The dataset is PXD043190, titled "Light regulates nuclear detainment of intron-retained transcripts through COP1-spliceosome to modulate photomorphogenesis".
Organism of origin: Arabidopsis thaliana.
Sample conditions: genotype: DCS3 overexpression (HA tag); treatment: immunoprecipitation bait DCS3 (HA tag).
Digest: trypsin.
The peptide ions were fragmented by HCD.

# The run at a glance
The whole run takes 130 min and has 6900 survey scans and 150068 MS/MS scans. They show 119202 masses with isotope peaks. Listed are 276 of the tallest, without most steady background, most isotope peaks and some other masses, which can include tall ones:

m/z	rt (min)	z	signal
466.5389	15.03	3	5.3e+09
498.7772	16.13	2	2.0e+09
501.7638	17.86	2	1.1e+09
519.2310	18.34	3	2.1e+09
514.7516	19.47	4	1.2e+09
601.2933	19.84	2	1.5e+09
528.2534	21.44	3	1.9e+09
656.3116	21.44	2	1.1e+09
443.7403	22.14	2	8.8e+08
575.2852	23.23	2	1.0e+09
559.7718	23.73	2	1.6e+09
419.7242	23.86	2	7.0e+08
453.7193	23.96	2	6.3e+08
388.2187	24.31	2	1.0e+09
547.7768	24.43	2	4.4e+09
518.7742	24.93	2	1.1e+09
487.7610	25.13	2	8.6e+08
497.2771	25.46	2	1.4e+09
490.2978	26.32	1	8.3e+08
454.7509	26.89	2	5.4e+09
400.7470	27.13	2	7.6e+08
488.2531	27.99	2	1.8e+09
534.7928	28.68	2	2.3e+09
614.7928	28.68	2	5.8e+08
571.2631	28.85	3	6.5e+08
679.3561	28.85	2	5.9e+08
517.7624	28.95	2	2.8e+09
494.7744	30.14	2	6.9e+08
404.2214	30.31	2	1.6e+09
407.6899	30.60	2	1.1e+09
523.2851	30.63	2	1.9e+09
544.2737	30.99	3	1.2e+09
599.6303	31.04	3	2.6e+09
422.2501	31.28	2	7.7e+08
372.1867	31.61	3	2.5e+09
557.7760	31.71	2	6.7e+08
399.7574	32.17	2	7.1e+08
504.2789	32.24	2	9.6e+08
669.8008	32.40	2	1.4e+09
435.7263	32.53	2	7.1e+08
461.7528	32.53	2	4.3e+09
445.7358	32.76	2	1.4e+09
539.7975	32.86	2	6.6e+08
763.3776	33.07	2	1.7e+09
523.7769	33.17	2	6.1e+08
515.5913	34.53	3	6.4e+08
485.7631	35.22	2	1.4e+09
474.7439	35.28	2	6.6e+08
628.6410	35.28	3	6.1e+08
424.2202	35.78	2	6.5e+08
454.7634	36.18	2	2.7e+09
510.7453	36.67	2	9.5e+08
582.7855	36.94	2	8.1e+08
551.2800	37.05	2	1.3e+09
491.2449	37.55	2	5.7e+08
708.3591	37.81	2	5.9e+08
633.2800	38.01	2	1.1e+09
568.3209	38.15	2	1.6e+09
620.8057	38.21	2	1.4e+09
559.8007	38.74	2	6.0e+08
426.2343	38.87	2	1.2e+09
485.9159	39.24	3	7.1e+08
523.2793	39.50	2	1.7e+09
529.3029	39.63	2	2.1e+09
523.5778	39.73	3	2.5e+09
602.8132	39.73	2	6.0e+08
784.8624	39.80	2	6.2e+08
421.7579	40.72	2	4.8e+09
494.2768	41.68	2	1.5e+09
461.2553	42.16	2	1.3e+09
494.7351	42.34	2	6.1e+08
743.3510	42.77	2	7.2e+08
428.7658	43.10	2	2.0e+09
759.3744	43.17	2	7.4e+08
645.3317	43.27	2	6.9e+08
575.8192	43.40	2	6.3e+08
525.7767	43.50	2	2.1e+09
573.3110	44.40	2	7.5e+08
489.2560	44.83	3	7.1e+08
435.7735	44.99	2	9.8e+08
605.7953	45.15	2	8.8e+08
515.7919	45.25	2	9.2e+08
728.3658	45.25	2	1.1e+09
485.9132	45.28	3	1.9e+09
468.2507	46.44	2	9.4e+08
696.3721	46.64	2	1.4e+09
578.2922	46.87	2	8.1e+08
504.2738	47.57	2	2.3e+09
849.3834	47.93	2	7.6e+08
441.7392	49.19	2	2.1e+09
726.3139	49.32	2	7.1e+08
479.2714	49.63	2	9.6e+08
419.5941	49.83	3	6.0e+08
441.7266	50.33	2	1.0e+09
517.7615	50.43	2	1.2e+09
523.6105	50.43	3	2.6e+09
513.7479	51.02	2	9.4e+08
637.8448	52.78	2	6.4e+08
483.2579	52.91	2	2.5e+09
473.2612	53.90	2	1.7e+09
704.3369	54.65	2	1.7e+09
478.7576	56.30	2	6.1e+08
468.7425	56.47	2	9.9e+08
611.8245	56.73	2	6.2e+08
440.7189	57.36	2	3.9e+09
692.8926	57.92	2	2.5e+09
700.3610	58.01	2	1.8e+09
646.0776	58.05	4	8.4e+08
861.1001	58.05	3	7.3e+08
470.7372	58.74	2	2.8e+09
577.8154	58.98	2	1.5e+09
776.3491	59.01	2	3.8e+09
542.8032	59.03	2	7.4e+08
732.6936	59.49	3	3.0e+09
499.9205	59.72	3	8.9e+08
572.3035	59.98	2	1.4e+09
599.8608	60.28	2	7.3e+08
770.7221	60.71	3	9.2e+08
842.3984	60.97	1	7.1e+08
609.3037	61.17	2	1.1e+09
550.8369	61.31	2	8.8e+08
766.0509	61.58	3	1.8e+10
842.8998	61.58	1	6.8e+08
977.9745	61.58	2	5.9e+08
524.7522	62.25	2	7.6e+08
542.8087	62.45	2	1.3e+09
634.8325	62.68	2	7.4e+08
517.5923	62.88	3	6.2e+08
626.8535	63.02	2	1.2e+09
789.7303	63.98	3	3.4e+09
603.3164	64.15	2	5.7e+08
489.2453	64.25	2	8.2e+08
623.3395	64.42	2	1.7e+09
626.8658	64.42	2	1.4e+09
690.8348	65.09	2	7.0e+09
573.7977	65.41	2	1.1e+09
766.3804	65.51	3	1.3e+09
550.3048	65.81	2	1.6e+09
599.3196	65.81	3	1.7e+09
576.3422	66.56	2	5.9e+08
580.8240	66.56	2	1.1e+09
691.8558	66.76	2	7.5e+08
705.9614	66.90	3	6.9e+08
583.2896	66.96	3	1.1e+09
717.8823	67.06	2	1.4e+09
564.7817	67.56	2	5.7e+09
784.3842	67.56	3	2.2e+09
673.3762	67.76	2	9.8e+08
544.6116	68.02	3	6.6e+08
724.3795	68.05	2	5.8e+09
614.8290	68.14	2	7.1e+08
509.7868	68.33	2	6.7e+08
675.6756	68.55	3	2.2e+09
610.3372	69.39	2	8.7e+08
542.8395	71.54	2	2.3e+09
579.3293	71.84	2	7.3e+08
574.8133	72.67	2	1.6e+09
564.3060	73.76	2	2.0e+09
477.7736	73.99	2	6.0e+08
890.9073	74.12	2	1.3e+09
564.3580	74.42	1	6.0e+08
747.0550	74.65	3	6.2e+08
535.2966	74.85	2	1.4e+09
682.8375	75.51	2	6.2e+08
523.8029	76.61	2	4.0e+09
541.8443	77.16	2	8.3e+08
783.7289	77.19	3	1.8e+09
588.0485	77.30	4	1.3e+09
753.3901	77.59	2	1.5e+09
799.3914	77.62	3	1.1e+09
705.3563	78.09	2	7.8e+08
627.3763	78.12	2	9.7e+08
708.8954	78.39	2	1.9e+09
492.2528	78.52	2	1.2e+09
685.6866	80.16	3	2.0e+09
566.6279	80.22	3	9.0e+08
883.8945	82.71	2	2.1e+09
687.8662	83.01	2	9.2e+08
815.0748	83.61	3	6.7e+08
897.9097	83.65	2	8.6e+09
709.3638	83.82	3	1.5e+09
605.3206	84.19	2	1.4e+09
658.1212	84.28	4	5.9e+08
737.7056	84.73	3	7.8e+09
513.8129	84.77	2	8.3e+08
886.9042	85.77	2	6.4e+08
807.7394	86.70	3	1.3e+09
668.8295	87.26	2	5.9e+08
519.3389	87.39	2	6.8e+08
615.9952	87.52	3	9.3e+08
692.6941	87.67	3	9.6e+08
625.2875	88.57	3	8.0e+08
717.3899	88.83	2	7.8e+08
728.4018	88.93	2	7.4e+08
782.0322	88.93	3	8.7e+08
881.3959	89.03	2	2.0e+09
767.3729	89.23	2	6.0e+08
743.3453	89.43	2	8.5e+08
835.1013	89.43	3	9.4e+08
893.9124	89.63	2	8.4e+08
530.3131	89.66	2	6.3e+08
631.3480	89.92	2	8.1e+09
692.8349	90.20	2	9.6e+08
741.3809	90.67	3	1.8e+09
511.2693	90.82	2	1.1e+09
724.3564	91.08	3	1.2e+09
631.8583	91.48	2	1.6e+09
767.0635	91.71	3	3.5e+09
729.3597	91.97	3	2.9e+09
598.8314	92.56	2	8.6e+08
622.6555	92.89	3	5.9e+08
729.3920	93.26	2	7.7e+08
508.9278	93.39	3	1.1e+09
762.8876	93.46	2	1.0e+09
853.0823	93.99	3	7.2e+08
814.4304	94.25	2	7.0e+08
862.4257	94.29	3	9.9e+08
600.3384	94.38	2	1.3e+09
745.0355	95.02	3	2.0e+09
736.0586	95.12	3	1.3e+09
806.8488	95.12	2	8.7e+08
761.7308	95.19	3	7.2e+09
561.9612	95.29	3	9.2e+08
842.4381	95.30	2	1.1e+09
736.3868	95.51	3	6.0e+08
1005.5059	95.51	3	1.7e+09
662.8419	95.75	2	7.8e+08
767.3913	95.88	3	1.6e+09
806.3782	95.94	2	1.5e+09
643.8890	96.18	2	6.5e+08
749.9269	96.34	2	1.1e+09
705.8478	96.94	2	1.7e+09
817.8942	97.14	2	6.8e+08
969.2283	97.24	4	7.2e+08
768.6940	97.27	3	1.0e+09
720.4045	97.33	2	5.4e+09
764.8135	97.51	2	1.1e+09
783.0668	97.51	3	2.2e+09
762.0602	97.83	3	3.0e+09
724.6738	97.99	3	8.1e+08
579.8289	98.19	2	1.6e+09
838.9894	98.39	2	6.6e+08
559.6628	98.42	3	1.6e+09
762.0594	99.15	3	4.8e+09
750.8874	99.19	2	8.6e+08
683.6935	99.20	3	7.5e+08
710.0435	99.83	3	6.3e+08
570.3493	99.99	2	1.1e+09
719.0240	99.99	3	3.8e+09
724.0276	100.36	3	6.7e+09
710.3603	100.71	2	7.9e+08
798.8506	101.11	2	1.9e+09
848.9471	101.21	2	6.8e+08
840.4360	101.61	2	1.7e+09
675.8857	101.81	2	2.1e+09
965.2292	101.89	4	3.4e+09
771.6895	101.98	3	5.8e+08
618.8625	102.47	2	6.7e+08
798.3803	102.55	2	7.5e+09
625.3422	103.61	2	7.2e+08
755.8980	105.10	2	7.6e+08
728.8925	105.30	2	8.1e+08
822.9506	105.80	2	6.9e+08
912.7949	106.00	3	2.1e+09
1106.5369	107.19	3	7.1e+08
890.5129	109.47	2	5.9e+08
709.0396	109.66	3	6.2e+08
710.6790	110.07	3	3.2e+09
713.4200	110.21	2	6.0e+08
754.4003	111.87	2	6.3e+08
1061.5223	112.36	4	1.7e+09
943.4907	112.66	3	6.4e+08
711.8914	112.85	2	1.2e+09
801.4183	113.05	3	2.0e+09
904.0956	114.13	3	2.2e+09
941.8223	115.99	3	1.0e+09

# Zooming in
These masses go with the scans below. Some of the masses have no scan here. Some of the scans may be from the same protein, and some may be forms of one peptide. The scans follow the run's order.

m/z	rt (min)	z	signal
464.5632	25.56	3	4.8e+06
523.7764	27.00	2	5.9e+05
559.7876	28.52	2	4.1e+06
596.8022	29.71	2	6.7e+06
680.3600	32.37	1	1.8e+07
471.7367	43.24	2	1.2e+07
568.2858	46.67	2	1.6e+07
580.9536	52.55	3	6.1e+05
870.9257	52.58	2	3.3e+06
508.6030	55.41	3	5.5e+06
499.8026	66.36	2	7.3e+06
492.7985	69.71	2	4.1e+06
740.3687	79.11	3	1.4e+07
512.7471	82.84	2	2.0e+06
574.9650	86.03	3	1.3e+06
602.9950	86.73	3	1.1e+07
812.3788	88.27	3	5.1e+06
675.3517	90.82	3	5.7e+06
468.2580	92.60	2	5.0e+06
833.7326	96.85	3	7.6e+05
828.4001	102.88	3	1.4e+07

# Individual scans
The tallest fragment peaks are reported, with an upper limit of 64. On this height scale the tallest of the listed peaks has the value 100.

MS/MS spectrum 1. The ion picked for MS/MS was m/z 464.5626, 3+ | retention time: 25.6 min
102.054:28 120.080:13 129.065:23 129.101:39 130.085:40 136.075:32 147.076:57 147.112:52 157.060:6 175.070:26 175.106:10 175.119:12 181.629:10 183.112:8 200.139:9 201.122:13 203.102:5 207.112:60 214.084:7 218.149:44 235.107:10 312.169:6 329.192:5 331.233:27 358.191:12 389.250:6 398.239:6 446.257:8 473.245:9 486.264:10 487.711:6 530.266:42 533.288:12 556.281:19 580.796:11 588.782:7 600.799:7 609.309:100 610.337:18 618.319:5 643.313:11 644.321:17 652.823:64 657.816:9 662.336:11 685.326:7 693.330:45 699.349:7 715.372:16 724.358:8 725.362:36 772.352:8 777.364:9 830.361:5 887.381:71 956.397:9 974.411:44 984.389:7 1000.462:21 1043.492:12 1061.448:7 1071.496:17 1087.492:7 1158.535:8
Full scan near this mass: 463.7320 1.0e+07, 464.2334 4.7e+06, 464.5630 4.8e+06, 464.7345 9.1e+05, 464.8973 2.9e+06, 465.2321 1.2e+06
Putative IDs: {"SSGNRLDESDLAK": "confident"}
Source protein: DExH-box ATP-dependent RNA helicase DExH14 (BRR2C, Q9FNQ1)
Annotated peaks:
147.112	y1
218.149	y2
331.233	y3
446.257	y4
533.288	y5
662.336	y6
777.364	y7
580.796	y10^2
609.309	y11^2
652.823	y12^2
175.070	b2
1061.448	b10
129.101	y1-18
130.085	y1-17
200.139	y2-18
201.122	y2-17
644.321	y6-18
600.799	y11-17^2
157.060	b2-18
214.084	b3-18
147.076	a2
102.054	immonium E

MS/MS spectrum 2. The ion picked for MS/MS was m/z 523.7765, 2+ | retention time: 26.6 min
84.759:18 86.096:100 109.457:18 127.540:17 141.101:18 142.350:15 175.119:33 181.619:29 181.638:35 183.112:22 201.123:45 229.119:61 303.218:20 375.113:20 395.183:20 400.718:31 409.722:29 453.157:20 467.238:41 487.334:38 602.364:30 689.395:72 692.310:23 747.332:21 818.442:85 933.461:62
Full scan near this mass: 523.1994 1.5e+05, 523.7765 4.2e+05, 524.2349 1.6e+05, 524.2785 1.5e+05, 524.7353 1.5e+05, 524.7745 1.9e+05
Putative IDs: {"LDESDLAKR": "confident"}
Source protein: DExH-box ATP-dependent RNA helicase DExH14 (BRR2C, Q9FNQ1)
Annotated peaks:
175.119	y1
303.218	y2
487.334	y4
602.364	y5
689.395	y6
818.442	y7
409.722	y7^2
933.461	y8
467.238	y8^2
229.119	b2
400.718	y7-18^2
201.123	a2
86.096	immonium L/I

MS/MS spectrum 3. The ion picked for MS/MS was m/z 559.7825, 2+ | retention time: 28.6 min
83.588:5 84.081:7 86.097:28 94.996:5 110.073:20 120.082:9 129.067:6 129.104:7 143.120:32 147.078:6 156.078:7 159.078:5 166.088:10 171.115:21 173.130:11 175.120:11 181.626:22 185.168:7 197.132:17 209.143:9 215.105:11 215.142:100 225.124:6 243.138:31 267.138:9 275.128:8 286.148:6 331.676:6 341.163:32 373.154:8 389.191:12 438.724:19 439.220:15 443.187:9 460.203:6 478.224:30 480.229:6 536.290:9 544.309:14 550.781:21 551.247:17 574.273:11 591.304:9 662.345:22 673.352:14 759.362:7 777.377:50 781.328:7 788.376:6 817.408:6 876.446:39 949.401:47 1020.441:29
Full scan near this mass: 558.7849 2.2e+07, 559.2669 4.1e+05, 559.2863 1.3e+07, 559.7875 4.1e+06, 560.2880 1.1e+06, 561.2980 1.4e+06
Putative IDs: {"EIVDAIHHGQ": "confident"}
Source protein: DExH-box ATP-dependent RNA helicase DExH14 (BRR2C, Q9FNQ1)
Annotated peaks:
147.078	y1
341.163	y3
478.224	y4
591.304	y5
662.345	y6
331.676	y6^2
777.377	y7
389.191	y7^2
876.446	y8
438.724	y8^2
243.138	b2
129.067	y1-18
574.273	y5-17
759.362	y7-18
225.124	b2-18
439.220	b4-18
215.142	a2
550.781	precursor-18^2
215.105	int. VD
275.128	int. HH
86.097	immonium L/I
110.073	immonium H

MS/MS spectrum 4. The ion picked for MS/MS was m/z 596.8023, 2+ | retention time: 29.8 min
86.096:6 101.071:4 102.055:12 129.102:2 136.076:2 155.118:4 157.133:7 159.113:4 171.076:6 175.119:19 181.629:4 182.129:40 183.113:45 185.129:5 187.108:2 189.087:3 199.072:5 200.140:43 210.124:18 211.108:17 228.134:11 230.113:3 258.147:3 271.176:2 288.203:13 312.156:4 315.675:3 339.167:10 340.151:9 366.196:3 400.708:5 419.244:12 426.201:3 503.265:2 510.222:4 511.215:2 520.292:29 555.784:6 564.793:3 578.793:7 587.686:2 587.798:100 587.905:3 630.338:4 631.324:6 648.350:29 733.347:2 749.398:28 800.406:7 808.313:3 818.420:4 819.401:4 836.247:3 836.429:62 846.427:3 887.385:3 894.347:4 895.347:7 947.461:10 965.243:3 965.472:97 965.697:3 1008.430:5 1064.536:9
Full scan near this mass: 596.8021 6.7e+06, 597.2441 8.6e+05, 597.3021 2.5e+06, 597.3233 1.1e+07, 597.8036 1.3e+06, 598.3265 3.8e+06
Putative IDs: {"QVESTQTMIR": "confident"}
Source protein: DExH-box ATP-dependent RNA helicase DExH14 (BRR2C, Q9FNQ1)
Annotated peaks:
175.119	y1
288.203	y2
419.244	y3
520.292	y4
648.350	y5
749.398	y6
836.429	y7
965.472	y8
1064.536	y9
228.134	b2
271.176	y2-17
503.265	y4-17
630.338	y5-18
631.324	y5-17
315.675	y5-18^2
366.196	y6-18^2
818.420	y7-18
819.401	y7-17
947.461	y8-18
210.124	b2-18
211.108	b2-17
339.167	b3-18
340.151	b3-17
426.201	b4-18
887.385	b8-18
101.071	a1
200.140	a2
587.798	precursor-18^2
171.076	int. ST-18
189.087	int. ST
230.113	int. TQ
86.096	immonium L/I
102.055	immonium E

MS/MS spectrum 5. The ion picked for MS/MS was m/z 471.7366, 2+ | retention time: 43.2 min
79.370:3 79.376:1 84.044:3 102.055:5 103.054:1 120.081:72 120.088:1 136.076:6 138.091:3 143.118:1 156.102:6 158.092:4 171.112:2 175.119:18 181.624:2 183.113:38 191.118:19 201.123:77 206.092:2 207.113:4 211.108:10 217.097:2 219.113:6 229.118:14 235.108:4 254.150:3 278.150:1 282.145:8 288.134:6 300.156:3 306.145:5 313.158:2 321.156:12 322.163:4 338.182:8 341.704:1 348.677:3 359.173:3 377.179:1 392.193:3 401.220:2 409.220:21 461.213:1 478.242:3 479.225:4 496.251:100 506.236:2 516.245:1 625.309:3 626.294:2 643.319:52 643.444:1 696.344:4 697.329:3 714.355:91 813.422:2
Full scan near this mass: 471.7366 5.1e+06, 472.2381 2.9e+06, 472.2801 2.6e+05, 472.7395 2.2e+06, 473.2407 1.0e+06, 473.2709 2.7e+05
Putative IDs: {"EVAFSAYR": "confident"}
Source protein: DExH-box ATP-dependent RNA helicase DExH14 (BRR2C, Q9FNQ1)
Annotated peaks:
175.119	y1
338.182	y2
409.220	y3
496.251	y4
643.319	y5
322.163	y5^2
714.355	y6
813.422	y7
229.118	b2
300.156	b3
158.092	y1-17
321.156	y2-17
392.193	y3-17
478.242	y4-18
479.225	y4-17
625.309	y5-18
626.294	y5-17
313.158	y5-18^2
696.344	y6-18
697.329	y6-17
348.677	y6-18^2
211.108	b2-18
282.145	b3-18
516.245	b5-18
102.055	a1
201.123	a2
143.118	int. VA-28
171.112	int. VA
191.118	int. AF-28
207.113	int. FS-28
217.097	int. FS-18
219.113	int. AF
235.108	int. FS
288.134	int. AFS-18
306.145	int. AFS
377.179	int. AFSA
84.044	immonium E-18
120.081	immonium F
136.076	immonium Y

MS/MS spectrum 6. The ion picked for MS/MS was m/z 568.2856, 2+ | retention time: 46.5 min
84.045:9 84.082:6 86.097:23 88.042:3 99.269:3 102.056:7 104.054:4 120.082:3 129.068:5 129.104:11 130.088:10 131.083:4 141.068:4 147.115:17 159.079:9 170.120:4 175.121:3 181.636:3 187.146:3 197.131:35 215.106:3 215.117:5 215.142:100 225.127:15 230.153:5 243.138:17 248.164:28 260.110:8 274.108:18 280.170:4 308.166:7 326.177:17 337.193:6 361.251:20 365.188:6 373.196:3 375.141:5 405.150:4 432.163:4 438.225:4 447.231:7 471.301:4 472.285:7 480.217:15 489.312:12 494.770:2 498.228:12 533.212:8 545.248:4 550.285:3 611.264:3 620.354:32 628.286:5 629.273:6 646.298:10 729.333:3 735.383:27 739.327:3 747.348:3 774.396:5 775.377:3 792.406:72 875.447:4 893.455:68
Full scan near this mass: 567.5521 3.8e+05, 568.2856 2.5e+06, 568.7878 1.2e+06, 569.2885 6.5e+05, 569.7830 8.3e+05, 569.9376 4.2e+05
Putative IDs: {"ELTGDMQLTK": "confident"}
Source protein: DExH-box ATP-dependent RNA helicase DExH14 (BRR2C, Q9FNQ1)
Annotated peaks:
147.115	y1
248.164	y2
361.251	y3
489.312	y4
620.354	y5
735.383	y6
792.406	y7
893.455	y8
447.231	y8^2
243.138	b2
129.104	y1-18
130.088	y1-17
230.153	y2-18
471.301	y4-18
472.285	y4-17
774.396	y7-18
775.377	y7-17
875.447	y8-18
438.225	y8-18^2
494.770	y9-18^2
225.127	b2-18
326.177	b3-18
498.228	b5-18
629.273	b6-18
102.056	a1
215.142	a2
131.083	int. TG-28
141.068	int. TG-18
159.079	int. TG
260.110	int. MQ
274.108	int. TGD
373.196	int. MQL
375.141	int. DMQ
405.150	int. TGDM
432.163	int. GDMQ
84.045	immonium E-18
84.082	immonium K-17
86.097	immonium L/I
88.042	immonium D
104.054	immonium M

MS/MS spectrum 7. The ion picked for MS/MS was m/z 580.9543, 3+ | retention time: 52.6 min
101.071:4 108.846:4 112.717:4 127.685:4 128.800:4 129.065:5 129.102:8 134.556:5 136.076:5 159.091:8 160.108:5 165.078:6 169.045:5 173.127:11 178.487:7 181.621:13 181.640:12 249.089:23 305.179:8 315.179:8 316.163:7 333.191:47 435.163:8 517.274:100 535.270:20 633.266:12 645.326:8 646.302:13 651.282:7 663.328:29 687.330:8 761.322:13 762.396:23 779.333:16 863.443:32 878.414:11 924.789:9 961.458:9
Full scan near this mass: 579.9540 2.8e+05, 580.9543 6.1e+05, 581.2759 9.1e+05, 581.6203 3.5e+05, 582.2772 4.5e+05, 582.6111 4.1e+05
Putative IDs: {"MPTYGTQVTVQTESAK": "probable"}
Source protein: DExH-box ATP-dependent RNA helicase DExH14 (BRR2C, Q9FNQ1)
Annotated peaks:
305.179	y3
535.270	y5
663.328	y6
762.396	y7
863.443	y8
651.282	b6
779.333	b7
878.414	b8
129.102	y1-18
645.326	y6-18
646.302	y6-17
633.266	b6-18
761.322	b7-18
101.071	immonium Q
136.076	immonium Y

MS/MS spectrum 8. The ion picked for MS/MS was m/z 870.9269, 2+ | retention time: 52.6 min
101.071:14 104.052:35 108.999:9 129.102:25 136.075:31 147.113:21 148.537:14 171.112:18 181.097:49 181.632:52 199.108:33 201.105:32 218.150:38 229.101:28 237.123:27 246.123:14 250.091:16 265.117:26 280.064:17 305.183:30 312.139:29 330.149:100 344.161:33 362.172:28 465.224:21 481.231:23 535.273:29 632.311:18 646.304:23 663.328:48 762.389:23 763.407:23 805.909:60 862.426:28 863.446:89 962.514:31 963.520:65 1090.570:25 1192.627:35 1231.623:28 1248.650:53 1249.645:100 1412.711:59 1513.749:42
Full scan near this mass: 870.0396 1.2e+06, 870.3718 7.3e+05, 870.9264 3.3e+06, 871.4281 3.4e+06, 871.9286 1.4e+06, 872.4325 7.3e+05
Same neutral mass as scan 7, in a different charge state and at about the same time. The peaks in common include scan 7's y3, y5, y6 and y8.
Putative IDs: {"MPTYGTQVTVQTESAK": "confident"}
Source protein: DExH-box ATP-dependent RNA helicase DExH14 (BRR2C, Q9FNQ1)
Annotated peaks:
147.113	y1
218.150	y2
305.183	y3
535.273	y5
663.328	y6
863.446	y8
962.514	y9
1090.570	y10
1248.650	y12
229.101	b2
330.149	b3
129.102	y1-18
646.304	y6-17
1231.623	y12-17
312.139	b3-18
201.105	a2
862.426	precursor-17^2
171.112	int. PT-28
181.097	int. PT-18
199.108	int. PT
237.123	int. TY-28
265.117	int. TY
344.161	int. PTY-18
362.172	int. PTY
101.071	immonium Q
104.052	immonium M
136.075	immonium Y

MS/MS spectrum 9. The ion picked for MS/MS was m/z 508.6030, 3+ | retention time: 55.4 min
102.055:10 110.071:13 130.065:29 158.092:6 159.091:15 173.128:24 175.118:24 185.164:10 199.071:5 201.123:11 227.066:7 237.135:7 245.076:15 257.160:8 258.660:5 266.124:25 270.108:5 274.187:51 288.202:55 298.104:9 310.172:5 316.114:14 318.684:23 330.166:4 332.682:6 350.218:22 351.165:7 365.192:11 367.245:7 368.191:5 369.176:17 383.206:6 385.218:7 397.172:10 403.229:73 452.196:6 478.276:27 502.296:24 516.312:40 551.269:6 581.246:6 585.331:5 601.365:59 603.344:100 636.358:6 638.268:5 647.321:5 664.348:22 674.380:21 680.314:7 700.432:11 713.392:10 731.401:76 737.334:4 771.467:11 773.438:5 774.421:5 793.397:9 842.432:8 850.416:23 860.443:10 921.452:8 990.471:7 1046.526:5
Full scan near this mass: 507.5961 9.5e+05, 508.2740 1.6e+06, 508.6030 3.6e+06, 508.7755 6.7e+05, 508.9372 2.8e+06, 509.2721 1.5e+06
Putative IDs: {"IVHQWEGASLEVR": "confident"}
Source protein: DExH-box ATP-dependent RNA helicase DExH14 (BRR2C, Q9FNQ1)
Annotated peaks:
175.118	y1
274.187	y2
403.229	y3
516.312	y4
258.660	y4^2
603.344	y5
674.380	y6
731.401	y7
860.443	y8
1046.526	y9
350.218	b3
478.276	b4
332.682	b5^2
793.397	b6
850.416	b7
921.452	b8
158.092	y1-17
257.160	y2-17
385.218	y3-18
585.331	y5-18
713.392	y7-18
842.432	y8-18
990.471	b9-18
185.164	a2
173.128	int. SL-28
201.123	int. SL
237.135	int. VH
266.124	int. HQ
330.166	int. SLE
365.192	int. VHQ
551.269	int. VHQW
581.246	int. HQWE
102.055	immonium E
110.071	immonium H
159.091	immonium W

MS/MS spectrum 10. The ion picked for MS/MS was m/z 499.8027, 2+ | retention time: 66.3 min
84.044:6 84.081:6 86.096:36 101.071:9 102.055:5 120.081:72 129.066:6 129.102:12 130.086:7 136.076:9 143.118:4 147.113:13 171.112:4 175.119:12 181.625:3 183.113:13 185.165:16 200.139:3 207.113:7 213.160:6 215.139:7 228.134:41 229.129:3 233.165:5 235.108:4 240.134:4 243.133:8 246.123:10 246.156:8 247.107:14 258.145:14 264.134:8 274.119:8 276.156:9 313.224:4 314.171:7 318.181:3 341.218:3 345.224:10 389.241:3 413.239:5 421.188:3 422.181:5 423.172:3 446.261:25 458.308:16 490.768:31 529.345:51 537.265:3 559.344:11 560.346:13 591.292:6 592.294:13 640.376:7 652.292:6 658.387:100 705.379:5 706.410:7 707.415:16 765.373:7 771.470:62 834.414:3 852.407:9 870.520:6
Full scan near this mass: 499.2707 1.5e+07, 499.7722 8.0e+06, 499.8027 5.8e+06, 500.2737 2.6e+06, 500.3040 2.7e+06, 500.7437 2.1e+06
Putative IDs: {"GAVIEALVAR": "confident"}
Source protein: DExH-box ATP-dependent RNA helicase DExH14 (BRR2C, Q9FNQ1)
Annotated peaks:
175.119	y1
246.156	y2
345.224	y3
458.308	y4
529.345	y5
658.387	y6
771.470	y7
129.066	b2
228.134	b3
341.218	b4
229.129	y2-17
640.376	y6-18
101.071	a2
200.139	a3
313.224	a4
143.118	int. AV-28
171.112	int. AV
185.165	int. VI-28
213.160	int. VI
215.139	int. IE-28
243.133	int. IE
314.171	int. IEA
413.239	int. AVIE
84.044	immonium E-18
86.096	immonium L/I
102.055	immonium E
Probable second peptide in the scan: QYFLGLEK, 2+, precursor 499.27. Ions: y1 147.113, y2 276.156, y3 389.241, y4 446.261, y5 559.344, y6 706.410

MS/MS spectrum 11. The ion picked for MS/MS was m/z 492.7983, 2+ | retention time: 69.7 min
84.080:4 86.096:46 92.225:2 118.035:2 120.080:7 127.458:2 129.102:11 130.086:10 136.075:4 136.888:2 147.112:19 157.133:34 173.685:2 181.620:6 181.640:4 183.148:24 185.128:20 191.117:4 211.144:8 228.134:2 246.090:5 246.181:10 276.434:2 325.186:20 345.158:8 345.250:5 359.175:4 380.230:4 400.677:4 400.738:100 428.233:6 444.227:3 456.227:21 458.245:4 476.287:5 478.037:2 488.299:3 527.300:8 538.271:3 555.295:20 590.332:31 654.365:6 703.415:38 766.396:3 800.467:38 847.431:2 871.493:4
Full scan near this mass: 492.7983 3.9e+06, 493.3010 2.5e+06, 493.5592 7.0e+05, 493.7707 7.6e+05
Putative IDs: {"LAPLNMVVK": "confident"}
Source protein: DExH-box ATP-dependent RNA helicase DExH14 (BRR2C, Q9FNQ1)
Annotated peaks:
147.112	y1
246.181	y2
345.250	y3
476.287	y4
590.332	y5
703.415	y6
800.467	y7
400.738	y7^2
185.128	b2
129.102	y1-18
130.086	y1-17
157.133	a2
183.148	int. PL-28
211.144	int. PL
228.134	int. LN
246.090	int. NM
325.186	int. PLN
345.158	int. NMV
359.175	int. LNM
444.227	int. NMVV
456.227	int. PLNM
458.245	int. LNMV
555.295	int. PLNMV
654.365	int. PLNMVV
84.080	immonium K-17
86.096	immonium L/I

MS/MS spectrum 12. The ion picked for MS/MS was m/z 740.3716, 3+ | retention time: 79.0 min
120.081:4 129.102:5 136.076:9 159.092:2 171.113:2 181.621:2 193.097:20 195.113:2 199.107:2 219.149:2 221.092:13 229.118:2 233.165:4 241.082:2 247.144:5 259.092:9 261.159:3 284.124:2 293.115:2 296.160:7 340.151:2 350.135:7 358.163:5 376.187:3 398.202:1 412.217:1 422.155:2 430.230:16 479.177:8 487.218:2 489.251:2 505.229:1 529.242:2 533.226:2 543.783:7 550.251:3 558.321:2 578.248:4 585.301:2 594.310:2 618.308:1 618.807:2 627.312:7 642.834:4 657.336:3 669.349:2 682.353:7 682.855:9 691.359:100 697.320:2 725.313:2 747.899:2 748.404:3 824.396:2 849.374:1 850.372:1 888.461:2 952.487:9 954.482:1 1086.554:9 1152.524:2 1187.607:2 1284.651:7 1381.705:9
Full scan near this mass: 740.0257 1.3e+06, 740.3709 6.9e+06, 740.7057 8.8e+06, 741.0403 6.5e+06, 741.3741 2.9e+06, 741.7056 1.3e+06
Putative IDs: {"GYEEVFIPPTPTAQMKPGEK": "confident"}
Source protein: DExH-box ATP-dependent RNA helicase DExH14 (BRR2C, Q9FNQ1)
Annotated peaks:
430.230	y4
558.321	y5
888.461	y8
1086.554	y10
543.783	y10^2
1187.607	y11
594.310	y11^2
1284.651	y12
642.834	y12^2
1381.705	y13
691.359	y13^2
747.899	y14^2
221.092	b2
350.135	b3
479.177	b4
578.248	b5
725.313	b6
129.102	y1-18
412.217	y4-18
585.301	y11-18^2
682.353	y13-18^2
193.097	a2
550.251	a5
697.320	a6
171.113	int. PT-28
195.113	int. PP
199.107	int. PT
219.149	int. VF-28
229.118	int. EV
233.165	int. FI-28
241.082	int. EE-18
247.144	int. VF
259.092	int. EE
261.159	int. FI
284.124	int. PGE
293.115	int. YE
296.160	int. PPT
340.151	int. EEV-18
358.163	int. EEV
376.187	int. EVF
398.202	int. PTAQ
422.155	int. YEE
505.229	int. EEVF
529.242	int. PTAQM
657.336	int. PTAQMK
120.081	immonium F
136.076	immonium Y
682.855	y13-18^2 13C
748.404	y14^2 13C

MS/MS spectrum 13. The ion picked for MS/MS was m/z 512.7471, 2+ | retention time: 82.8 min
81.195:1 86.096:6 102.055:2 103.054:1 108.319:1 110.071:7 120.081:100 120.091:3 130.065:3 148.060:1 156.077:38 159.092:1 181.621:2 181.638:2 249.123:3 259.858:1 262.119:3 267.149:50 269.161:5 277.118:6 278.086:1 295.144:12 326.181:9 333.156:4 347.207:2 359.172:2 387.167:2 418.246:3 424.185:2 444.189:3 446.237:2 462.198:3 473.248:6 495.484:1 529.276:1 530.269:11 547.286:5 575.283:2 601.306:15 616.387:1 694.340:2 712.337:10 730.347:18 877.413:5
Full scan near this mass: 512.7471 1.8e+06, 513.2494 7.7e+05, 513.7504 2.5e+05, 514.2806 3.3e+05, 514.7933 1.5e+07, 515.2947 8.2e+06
Putative IDs: {"FFEAGFGIH": "confident"}
Source protein: DExH-box ATP-dependent RNA helicase DExH14 (BRR2C, Q9FNQ1)
Annotated peaks:
156.077	y1
269.161	y2
326.181	y3
473.248	y4
530.269	y5
601.306	y6
730.347	y7
877.413	y8
295.144	b2
424.185	b3
712.337	y7-18
267.149	a2
249.123	int. FE-28
262.119	int. GFG
277.118	int. FE
333.156	int. AGFG
86.096	immonium L/I
102.055	immonium E
110.071	immonium H
120.081	immonium F

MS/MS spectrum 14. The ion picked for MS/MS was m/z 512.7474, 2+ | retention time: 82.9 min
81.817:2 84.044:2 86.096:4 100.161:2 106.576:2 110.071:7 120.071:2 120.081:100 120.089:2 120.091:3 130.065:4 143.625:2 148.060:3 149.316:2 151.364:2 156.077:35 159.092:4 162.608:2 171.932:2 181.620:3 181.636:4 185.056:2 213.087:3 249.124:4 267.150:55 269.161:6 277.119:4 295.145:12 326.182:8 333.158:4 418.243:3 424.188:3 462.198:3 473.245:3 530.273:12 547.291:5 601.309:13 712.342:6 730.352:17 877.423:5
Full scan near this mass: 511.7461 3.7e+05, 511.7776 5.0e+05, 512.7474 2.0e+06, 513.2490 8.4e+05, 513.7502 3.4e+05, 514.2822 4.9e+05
The same precursor as scan 13 and at about the same time. Recurring here: scan 13's y1, y2, y3, y4, y5, y6, y7 and y8.
Putative IDs: {"FFEAGFGIH": "confident"}
Source protein: DExH-box ATP-dependent RNA helicase DExH14 (BRR2C, Q9FNQ1)
Annotated peaks:
156.077	y1
269.161	y2
326.182	y3
473.245	y4
530.273	y5
601.309	y6
730.352	y7
877.423	y8
295.145	b2
424.188	b3
712.342	y7-18
267.150	a2
249.124	int. FE-28
277.119	int. FE
333.158	int. AGFG
84.044	immonium E-18
86.096	immonium L/I
110.071	immonium H
120.081	immonium F

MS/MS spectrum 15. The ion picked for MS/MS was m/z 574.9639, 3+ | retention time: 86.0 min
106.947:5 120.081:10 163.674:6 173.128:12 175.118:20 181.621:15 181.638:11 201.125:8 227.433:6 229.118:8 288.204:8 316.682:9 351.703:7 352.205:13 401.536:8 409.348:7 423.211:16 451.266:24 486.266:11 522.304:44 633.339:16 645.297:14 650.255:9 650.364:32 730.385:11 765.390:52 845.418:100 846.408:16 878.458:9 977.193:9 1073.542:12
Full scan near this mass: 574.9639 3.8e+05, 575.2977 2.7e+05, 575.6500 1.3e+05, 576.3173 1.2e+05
Putative IDs: {"SLREPFDIDQAYLR": "confident"}
Source protein: DExH-box ATP-dependent RNA helicase DExH14 (BRR2C, Q9FNQ1)
Annotated peaks:
175.118	y1
288.204	y2
451.266	y3
522.304	y4
650.364	y5
765.390	y6
878.458	y7
201.125	b2
486.266	b4
730.385	b6
845.418	b7
423.211	b7^2
1073.542	b9
633.339	y5-17
173.128	a2
229.118	int. DI
120.081	immonium F

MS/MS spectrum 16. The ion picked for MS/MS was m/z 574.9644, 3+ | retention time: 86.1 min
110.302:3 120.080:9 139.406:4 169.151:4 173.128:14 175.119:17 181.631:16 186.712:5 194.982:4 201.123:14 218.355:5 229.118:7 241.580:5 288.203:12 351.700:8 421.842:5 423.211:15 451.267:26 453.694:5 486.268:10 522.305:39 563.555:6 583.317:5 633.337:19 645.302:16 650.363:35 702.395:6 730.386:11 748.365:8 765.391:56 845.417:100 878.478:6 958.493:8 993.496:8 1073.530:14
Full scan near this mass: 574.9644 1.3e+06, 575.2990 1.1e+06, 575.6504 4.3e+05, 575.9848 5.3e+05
The same precursor as scan 15 and at about the same time. Shared peaks include scan 15's b9, y1, y2, y3, y4, y5, y6 and y7.
Putative IDs: {"SLREPFDIDQAYLR": "confident"}
Source protein: DExH-box ATP-dependent RNA helicase DExH14 (BRR2C, Q9FNQ1)
Annotated peaks:
175.119	y1
288.203	y2
451.267	y3
522.305	y4
650.363	y5
765.391	y6
878.478	y7
993.496	y8
201.123	b2
486.268	b4
583.317	b5
730.386	b6
845.417	b7
423.211	b7^2
958.493	b8
1073.530	b9
633.337	y5-17
748.365	y6-17
173.128	a2
702.395	a6
229.118	int. DI
120.080	immonium F

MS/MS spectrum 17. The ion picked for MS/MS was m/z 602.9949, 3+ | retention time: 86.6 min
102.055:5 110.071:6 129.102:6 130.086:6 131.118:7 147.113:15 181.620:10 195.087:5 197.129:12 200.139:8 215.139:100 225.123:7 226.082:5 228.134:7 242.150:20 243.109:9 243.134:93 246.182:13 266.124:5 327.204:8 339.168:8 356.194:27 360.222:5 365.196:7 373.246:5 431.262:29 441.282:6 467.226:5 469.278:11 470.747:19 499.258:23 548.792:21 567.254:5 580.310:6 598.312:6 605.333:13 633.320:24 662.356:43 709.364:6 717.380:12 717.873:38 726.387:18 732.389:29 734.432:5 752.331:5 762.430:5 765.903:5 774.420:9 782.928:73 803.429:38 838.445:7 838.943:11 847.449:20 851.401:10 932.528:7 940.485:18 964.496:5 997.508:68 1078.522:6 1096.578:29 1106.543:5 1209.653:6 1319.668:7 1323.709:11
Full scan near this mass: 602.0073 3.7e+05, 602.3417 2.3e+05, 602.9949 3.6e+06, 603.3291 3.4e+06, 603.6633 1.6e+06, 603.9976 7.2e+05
Putative IDs: {"LELQNLVGHAVSDANVK": "confident"}
Source protein: DExH-box ATP-dependent RNA helicase DExH14 (BRR2C, Q9FNQ1)
Annotated peaks:
147.113	y1
246.182	y2
360.222	y3
431.262	y4
633.320	y6
732.389	y7
803.429	y8
940.485	y9
470.747	y9^2
997.508	y10
499.258	y10^2
1096.578	y11
548.792	y11^2
1209.653	y12
605.333	y12^2
1323.709	y13
662.356	y13^2
726.387	y14^2
782.928	y15^2
847.449	y16^2
243.134	b2
129.102	y1-18
130.086	y1-17
717.380	y14-18^2
717.873	y14-17^2
774.420	y15-17^2
838.445	y16-18^2
838.943	y16-17^2
225.123	b2-18
580.310	b5-18
215.139	a2
195.087	int. GH
200.139	int. NL-28
228.134	int. NL
242.150	int. LQ
243.109	int. QN
266.124	int. GHA
327.204	int. NLV
356.194	int. LQN
365.196	int. VGHA
469.278	int. LQNL
102.055	immonium E
110.071	immonium H

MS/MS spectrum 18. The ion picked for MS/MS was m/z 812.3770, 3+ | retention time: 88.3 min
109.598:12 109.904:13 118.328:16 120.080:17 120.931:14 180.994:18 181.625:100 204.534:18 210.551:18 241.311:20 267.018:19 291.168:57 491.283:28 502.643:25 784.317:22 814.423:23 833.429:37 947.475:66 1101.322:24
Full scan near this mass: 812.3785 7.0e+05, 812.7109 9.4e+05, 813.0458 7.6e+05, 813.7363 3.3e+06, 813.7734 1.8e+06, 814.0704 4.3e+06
Putative IDs: {"LFNNPVEEDDSDINDNISISGK": "possible"}
Source protein: DExH-box ATP-dependent RNA helicase DExH14 (BRR2C, Q9FNQ1), if the peptide is right
Annotated peaks:
291.168	y3
491.283	y5
833.429	y8
947.475	y9
814.423	b7
120.080	immonium F

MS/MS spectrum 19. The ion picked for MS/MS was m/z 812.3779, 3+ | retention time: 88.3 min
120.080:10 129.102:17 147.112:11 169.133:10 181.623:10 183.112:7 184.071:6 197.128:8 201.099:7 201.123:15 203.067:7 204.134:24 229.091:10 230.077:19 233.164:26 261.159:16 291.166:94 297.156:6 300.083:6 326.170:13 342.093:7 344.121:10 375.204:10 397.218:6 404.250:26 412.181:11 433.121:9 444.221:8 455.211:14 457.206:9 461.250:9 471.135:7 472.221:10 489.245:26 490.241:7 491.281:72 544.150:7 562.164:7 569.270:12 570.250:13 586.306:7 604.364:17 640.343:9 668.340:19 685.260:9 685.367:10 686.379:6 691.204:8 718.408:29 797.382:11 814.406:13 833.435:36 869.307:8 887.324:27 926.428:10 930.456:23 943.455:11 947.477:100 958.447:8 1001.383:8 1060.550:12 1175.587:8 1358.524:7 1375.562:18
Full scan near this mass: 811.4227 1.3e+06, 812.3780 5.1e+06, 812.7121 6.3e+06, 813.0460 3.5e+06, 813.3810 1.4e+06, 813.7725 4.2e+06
Putative IDs: {"LFNNPVEEDDSDINDNISISGK": "confident"}
Source protein: DExH-box ATP-dependent RNA helicase DExH14 (BRR2C, Q9FNQ1)
Annotated peaks:
147.112	y1
204.134	y2
291.166	y3
404.250	y4
491.281	y5
604.364	y6
718.408	y7
833.435	y8
947.477	y9
1175.587	y11
261.159	b2
375.204	b3
489.245	b4
685.367	b6
814.406	b7
943.455	b8
1375.562	b12
129.102	y1-18
930.456	y9-17
472.221	b4-17
569.270	b5-17
668.340	b6-17
797.382	b7-17
926.428	b8-17
1358.524	b12-17
233.164	a2
461.250	a4
169.133	int. PV-28
183.112	int. IS-18
197.128	int. PV
201.099	int. NN-28
201.123	int. IS
203.067	int. DS
229.091	int. NN
230.077	int. ND
326.170	int. PVE
344.121	int. NDN
433.121	int. DDSD
455.211	int. PVEE
457.206	int. INDN
120.080	immonium F

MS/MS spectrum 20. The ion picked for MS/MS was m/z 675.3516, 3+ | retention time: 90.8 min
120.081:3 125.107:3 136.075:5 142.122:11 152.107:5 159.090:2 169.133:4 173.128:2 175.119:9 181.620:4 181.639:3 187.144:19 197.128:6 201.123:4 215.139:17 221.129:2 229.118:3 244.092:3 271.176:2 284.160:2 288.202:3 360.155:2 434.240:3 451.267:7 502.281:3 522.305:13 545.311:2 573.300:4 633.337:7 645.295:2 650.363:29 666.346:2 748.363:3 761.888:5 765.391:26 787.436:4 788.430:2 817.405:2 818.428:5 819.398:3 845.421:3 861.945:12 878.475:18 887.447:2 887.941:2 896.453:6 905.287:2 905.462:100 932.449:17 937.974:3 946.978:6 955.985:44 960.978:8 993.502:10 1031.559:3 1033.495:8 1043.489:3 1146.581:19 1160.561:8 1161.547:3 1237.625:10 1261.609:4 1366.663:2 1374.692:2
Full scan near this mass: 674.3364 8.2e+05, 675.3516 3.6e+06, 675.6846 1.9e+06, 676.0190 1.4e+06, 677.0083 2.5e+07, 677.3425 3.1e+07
Relative to scan 16, the neutral mass is about 301.16 Da heavier. Recurring here: scan 16's y1, y2, y3, y4, y5, y6, y7 and y8. Moved by the same mass: scan 16's b4 to 787.436 (b7 here), b6 to 1031.559 (b9 here), b7 to 1146.581 (b10 here), b9 to 1374.692 (b12 here).
Putative IDs: {"LTSSLREPFDIDQAYLR": "confident"}
Source protein: DExH-box ATP-dependent RNA helicase DExH14 (BRR2C, Q9FNQ1)
Annotated peaks:
175.119	y1
288.202	y2
451.267	y3
522.305	y4
650.363	y5
765.391	y6
878.475	y7
993.502	y8
1237.625	y10
1366.663	y11
761.888	y12^2
818.428	y13^2
861.945	y14^2
905.462	y15^2
955.985	y16^2
215.139	b2
787.436	b7
1031.559	b9
1146.581	b10
1374.692	b12
271.176	y2-17
434.240	y3-17
633.337	y5-17
748.363	y6-17
896.453	y15-18^2
946.978	y16-18^2
197.128	b2-18
284.160	b3-18
187.144	a2
173.128	int. SL-28
201.123	int. SL
229.118	int. DI
244.092	int. DQ
360.155	int. PFD
120.081	immonium F
136.075	immonium Y

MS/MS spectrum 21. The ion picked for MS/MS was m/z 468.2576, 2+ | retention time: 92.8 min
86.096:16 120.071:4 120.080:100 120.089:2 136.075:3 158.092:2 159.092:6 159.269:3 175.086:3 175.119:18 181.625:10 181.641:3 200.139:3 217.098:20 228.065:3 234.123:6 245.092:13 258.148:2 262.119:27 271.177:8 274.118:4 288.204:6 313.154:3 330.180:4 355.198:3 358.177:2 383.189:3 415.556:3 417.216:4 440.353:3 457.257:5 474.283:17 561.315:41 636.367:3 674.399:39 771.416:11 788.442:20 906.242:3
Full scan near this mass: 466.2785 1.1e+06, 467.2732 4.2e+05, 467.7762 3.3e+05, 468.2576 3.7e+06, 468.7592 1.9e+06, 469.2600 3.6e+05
Putative IDs: {"FNLSWLR": "confident"}
Source protein: DExH-box ATP-dependent RNA helicase DExH14 (BRR2C, Q9FNQ1)
Annotated peaks:
175.119	y1
288.204	y2
474.283	y3
561.315	y4
674.399	y5
788.442	y6
262.119	b2
158.092	y1-17
271.177	y2-17
457.257	y3-17
771.416	y6-17
245.092	b2-17
358.177	b3-17
234.123	a2
274.118	int. SW
86.096	immonium L/I
120.080	immonium F
159.092	immonium W

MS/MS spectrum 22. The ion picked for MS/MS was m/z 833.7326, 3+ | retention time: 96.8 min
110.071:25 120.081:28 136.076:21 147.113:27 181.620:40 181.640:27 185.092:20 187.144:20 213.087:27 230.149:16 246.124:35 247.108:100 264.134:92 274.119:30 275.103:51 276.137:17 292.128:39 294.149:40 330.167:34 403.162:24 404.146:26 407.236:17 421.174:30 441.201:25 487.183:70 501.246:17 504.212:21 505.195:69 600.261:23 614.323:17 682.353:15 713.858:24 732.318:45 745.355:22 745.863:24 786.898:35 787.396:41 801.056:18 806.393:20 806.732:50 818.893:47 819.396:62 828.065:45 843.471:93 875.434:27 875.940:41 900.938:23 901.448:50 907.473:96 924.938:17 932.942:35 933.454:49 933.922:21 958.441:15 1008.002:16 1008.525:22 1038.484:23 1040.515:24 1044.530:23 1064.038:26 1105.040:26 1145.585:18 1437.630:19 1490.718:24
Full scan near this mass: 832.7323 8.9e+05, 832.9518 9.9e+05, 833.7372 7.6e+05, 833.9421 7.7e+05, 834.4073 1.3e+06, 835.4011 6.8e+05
Putative IDs: {"QYETLDLFTNETHPQFQLM[Oxidation]K": "confident"}
Source protein: DExH-box ATP-dependent RNA helicase DExH14 (BRR2C, Q9FNQ1)
Annotated peaks:
147.113	y1
294.149	y2
407.236	y3
682.353	y5
907.473	y7
1044.530	y8
1145.585	y9
745.355	y12^2
818.893	y13^2
875.434	y14^2
932.942	y15^2
292.128	b2
421.174	b3
230.149	y2-64
276.137	y2-18
843.471	y7-64
786.898	y13-64^2
274.119	b2-18
275.103	b2-17
403.162	b3-18
404.146	b3-17
504.212	b4-18
505.195	b4-17
732.318	b6-18
1437.630	b12-18
1038.484	b17-17^2
264.134	a2
828.065	precursor-17^3
330.167	int. TLD
501.246	int. PQFQ
110.071	immonium H
120.081	immonium F
136.076	immonium Y
745.863	y12^2 13C
787.396	y13-64^2 13C
819.396	y13^2 13C
875.940	y14^2 13C

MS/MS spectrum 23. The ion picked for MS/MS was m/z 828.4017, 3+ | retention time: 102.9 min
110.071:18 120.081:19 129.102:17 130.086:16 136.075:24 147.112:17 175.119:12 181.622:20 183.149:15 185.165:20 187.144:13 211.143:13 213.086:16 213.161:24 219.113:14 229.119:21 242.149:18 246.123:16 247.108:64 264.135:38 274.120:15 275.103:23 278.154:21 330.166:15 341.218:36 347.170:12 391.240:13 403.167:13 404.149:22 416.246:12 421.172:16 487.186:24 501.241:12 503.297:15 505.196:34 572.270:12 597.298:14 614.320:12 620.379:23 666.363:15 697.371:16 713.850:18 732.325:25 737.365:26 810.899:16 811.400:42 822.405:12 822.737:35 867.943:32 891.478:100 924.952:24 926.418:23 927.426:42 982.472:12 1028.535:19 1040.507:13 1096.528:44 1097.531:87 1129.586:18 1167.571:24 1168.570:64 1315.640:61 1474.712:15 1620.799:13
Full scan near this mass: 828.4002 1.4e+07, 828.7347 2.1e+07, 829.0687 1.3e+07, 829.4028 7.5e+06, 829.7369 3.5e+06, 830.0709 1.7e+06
Compared with scan 22, this peptide measures about 15.99 Da lighter. The peaks in common include that scan's b3 and y1. Moved by the same mass: that scan's y2 to 278.154, y3 to 391.240, y5 to 666.363, y7 to 891.478, y8 to 1028.535.
Putative IDs: {"QYETLDLFTNETHPQFQLMK": "confident"}
Source protein: DExH-box ATP-dependent RNA helicase DExH14 (BRR2C, Q9FNQ1)
Annotated peaks:
147.112	y1
278.154	y2
391.240	y3
666.363	y5
891.478	y7
1028.535	y8
1129.586	y9
737.365	y12^2
1620.799	y13
810.899	y13^2
924.952	y15^2
1096.528	y18^2
421.172	b3
129.102	y1-18
130.086	y1-17
274.120	b2-18
275.103	b2-17
403.167	b3-18
404.149	b3-17
505.196	b4-17
732.325	b6-18
264.135	a2
822.405	precursor-18^3
822.737	precursor-17^3
229.119	int. LD
242.149	int. QL
330.166	int. TLD
110.071	immonium H
120.081	immonium F
136.075	immonium Y

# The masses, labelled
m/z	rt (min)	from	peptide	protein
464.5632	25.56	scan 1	SSGNRLDESDLAK	BRR2C
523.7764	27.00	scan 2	LDESDLAKR	BRR2C
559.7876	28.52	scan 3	EIVDAIHHGQ	BRR2C
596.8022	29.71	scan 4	QVESTQTMIR	BRR2C
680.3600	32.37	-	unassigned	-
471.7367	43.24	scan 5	EVAFSAYR	BRR2C
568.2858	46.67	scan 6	ELTGDMQLTK	BRR2C
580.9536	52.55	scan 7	MPTYGTQVTVQTESAK	BRR2C
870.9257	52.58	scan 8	MPTYGTQVTVQTESAK	BRR2C
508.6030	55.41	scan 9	IVHQWEGASLEVR	BRR2C
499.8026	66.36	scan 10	GAVIEALVAR	BRR2C
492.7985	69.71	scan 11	LAPLNMVVK	BRR2C
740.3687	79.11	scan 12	GYEEVFIPPTPTAQMKPGEK	BRR2C
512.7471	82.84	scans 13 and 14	FFEAGFGIH	BRR2C
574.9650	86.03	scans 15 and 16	SLREPFDIDQAYLR	BRR2C
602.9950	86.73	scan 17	LELQNLVGHAVSDANVK	BRR2C
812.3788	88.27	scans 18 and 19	LFNNPVEEDDSDINDNISISGK	BRR2C
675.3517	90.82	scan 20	LTSSLREPFDIDQAYLR	BRR2C
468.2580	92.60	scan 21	FNLSWLR	BRR2C
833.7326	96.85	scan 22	QYETLDLFTNETHPQFQLM[Oxidation]K	BRR2C
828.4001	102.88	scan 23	QYETLDLFTNETHPQFQLMK	BRR2C

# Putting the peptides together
- Scans 1, 2, 3, 4, 5, 6, 7, 8, 9, 10, 11, 12, 13, 14, 15, 16, 17, 19, 20, 21, 22 and 23: 18 peptides of DExH-box ATP-dependent RNA helicase DExH14 (BRR2C, Q9FNQ1). These scans cover residues 79-95, 108-134, 159-188, 190-206, 291-297, 358-367, 383-398, 468-487, 585-603, 651-660, 664-673, 771-790 and 804-812 of its 2157 residues. Scan 18 may belong here too.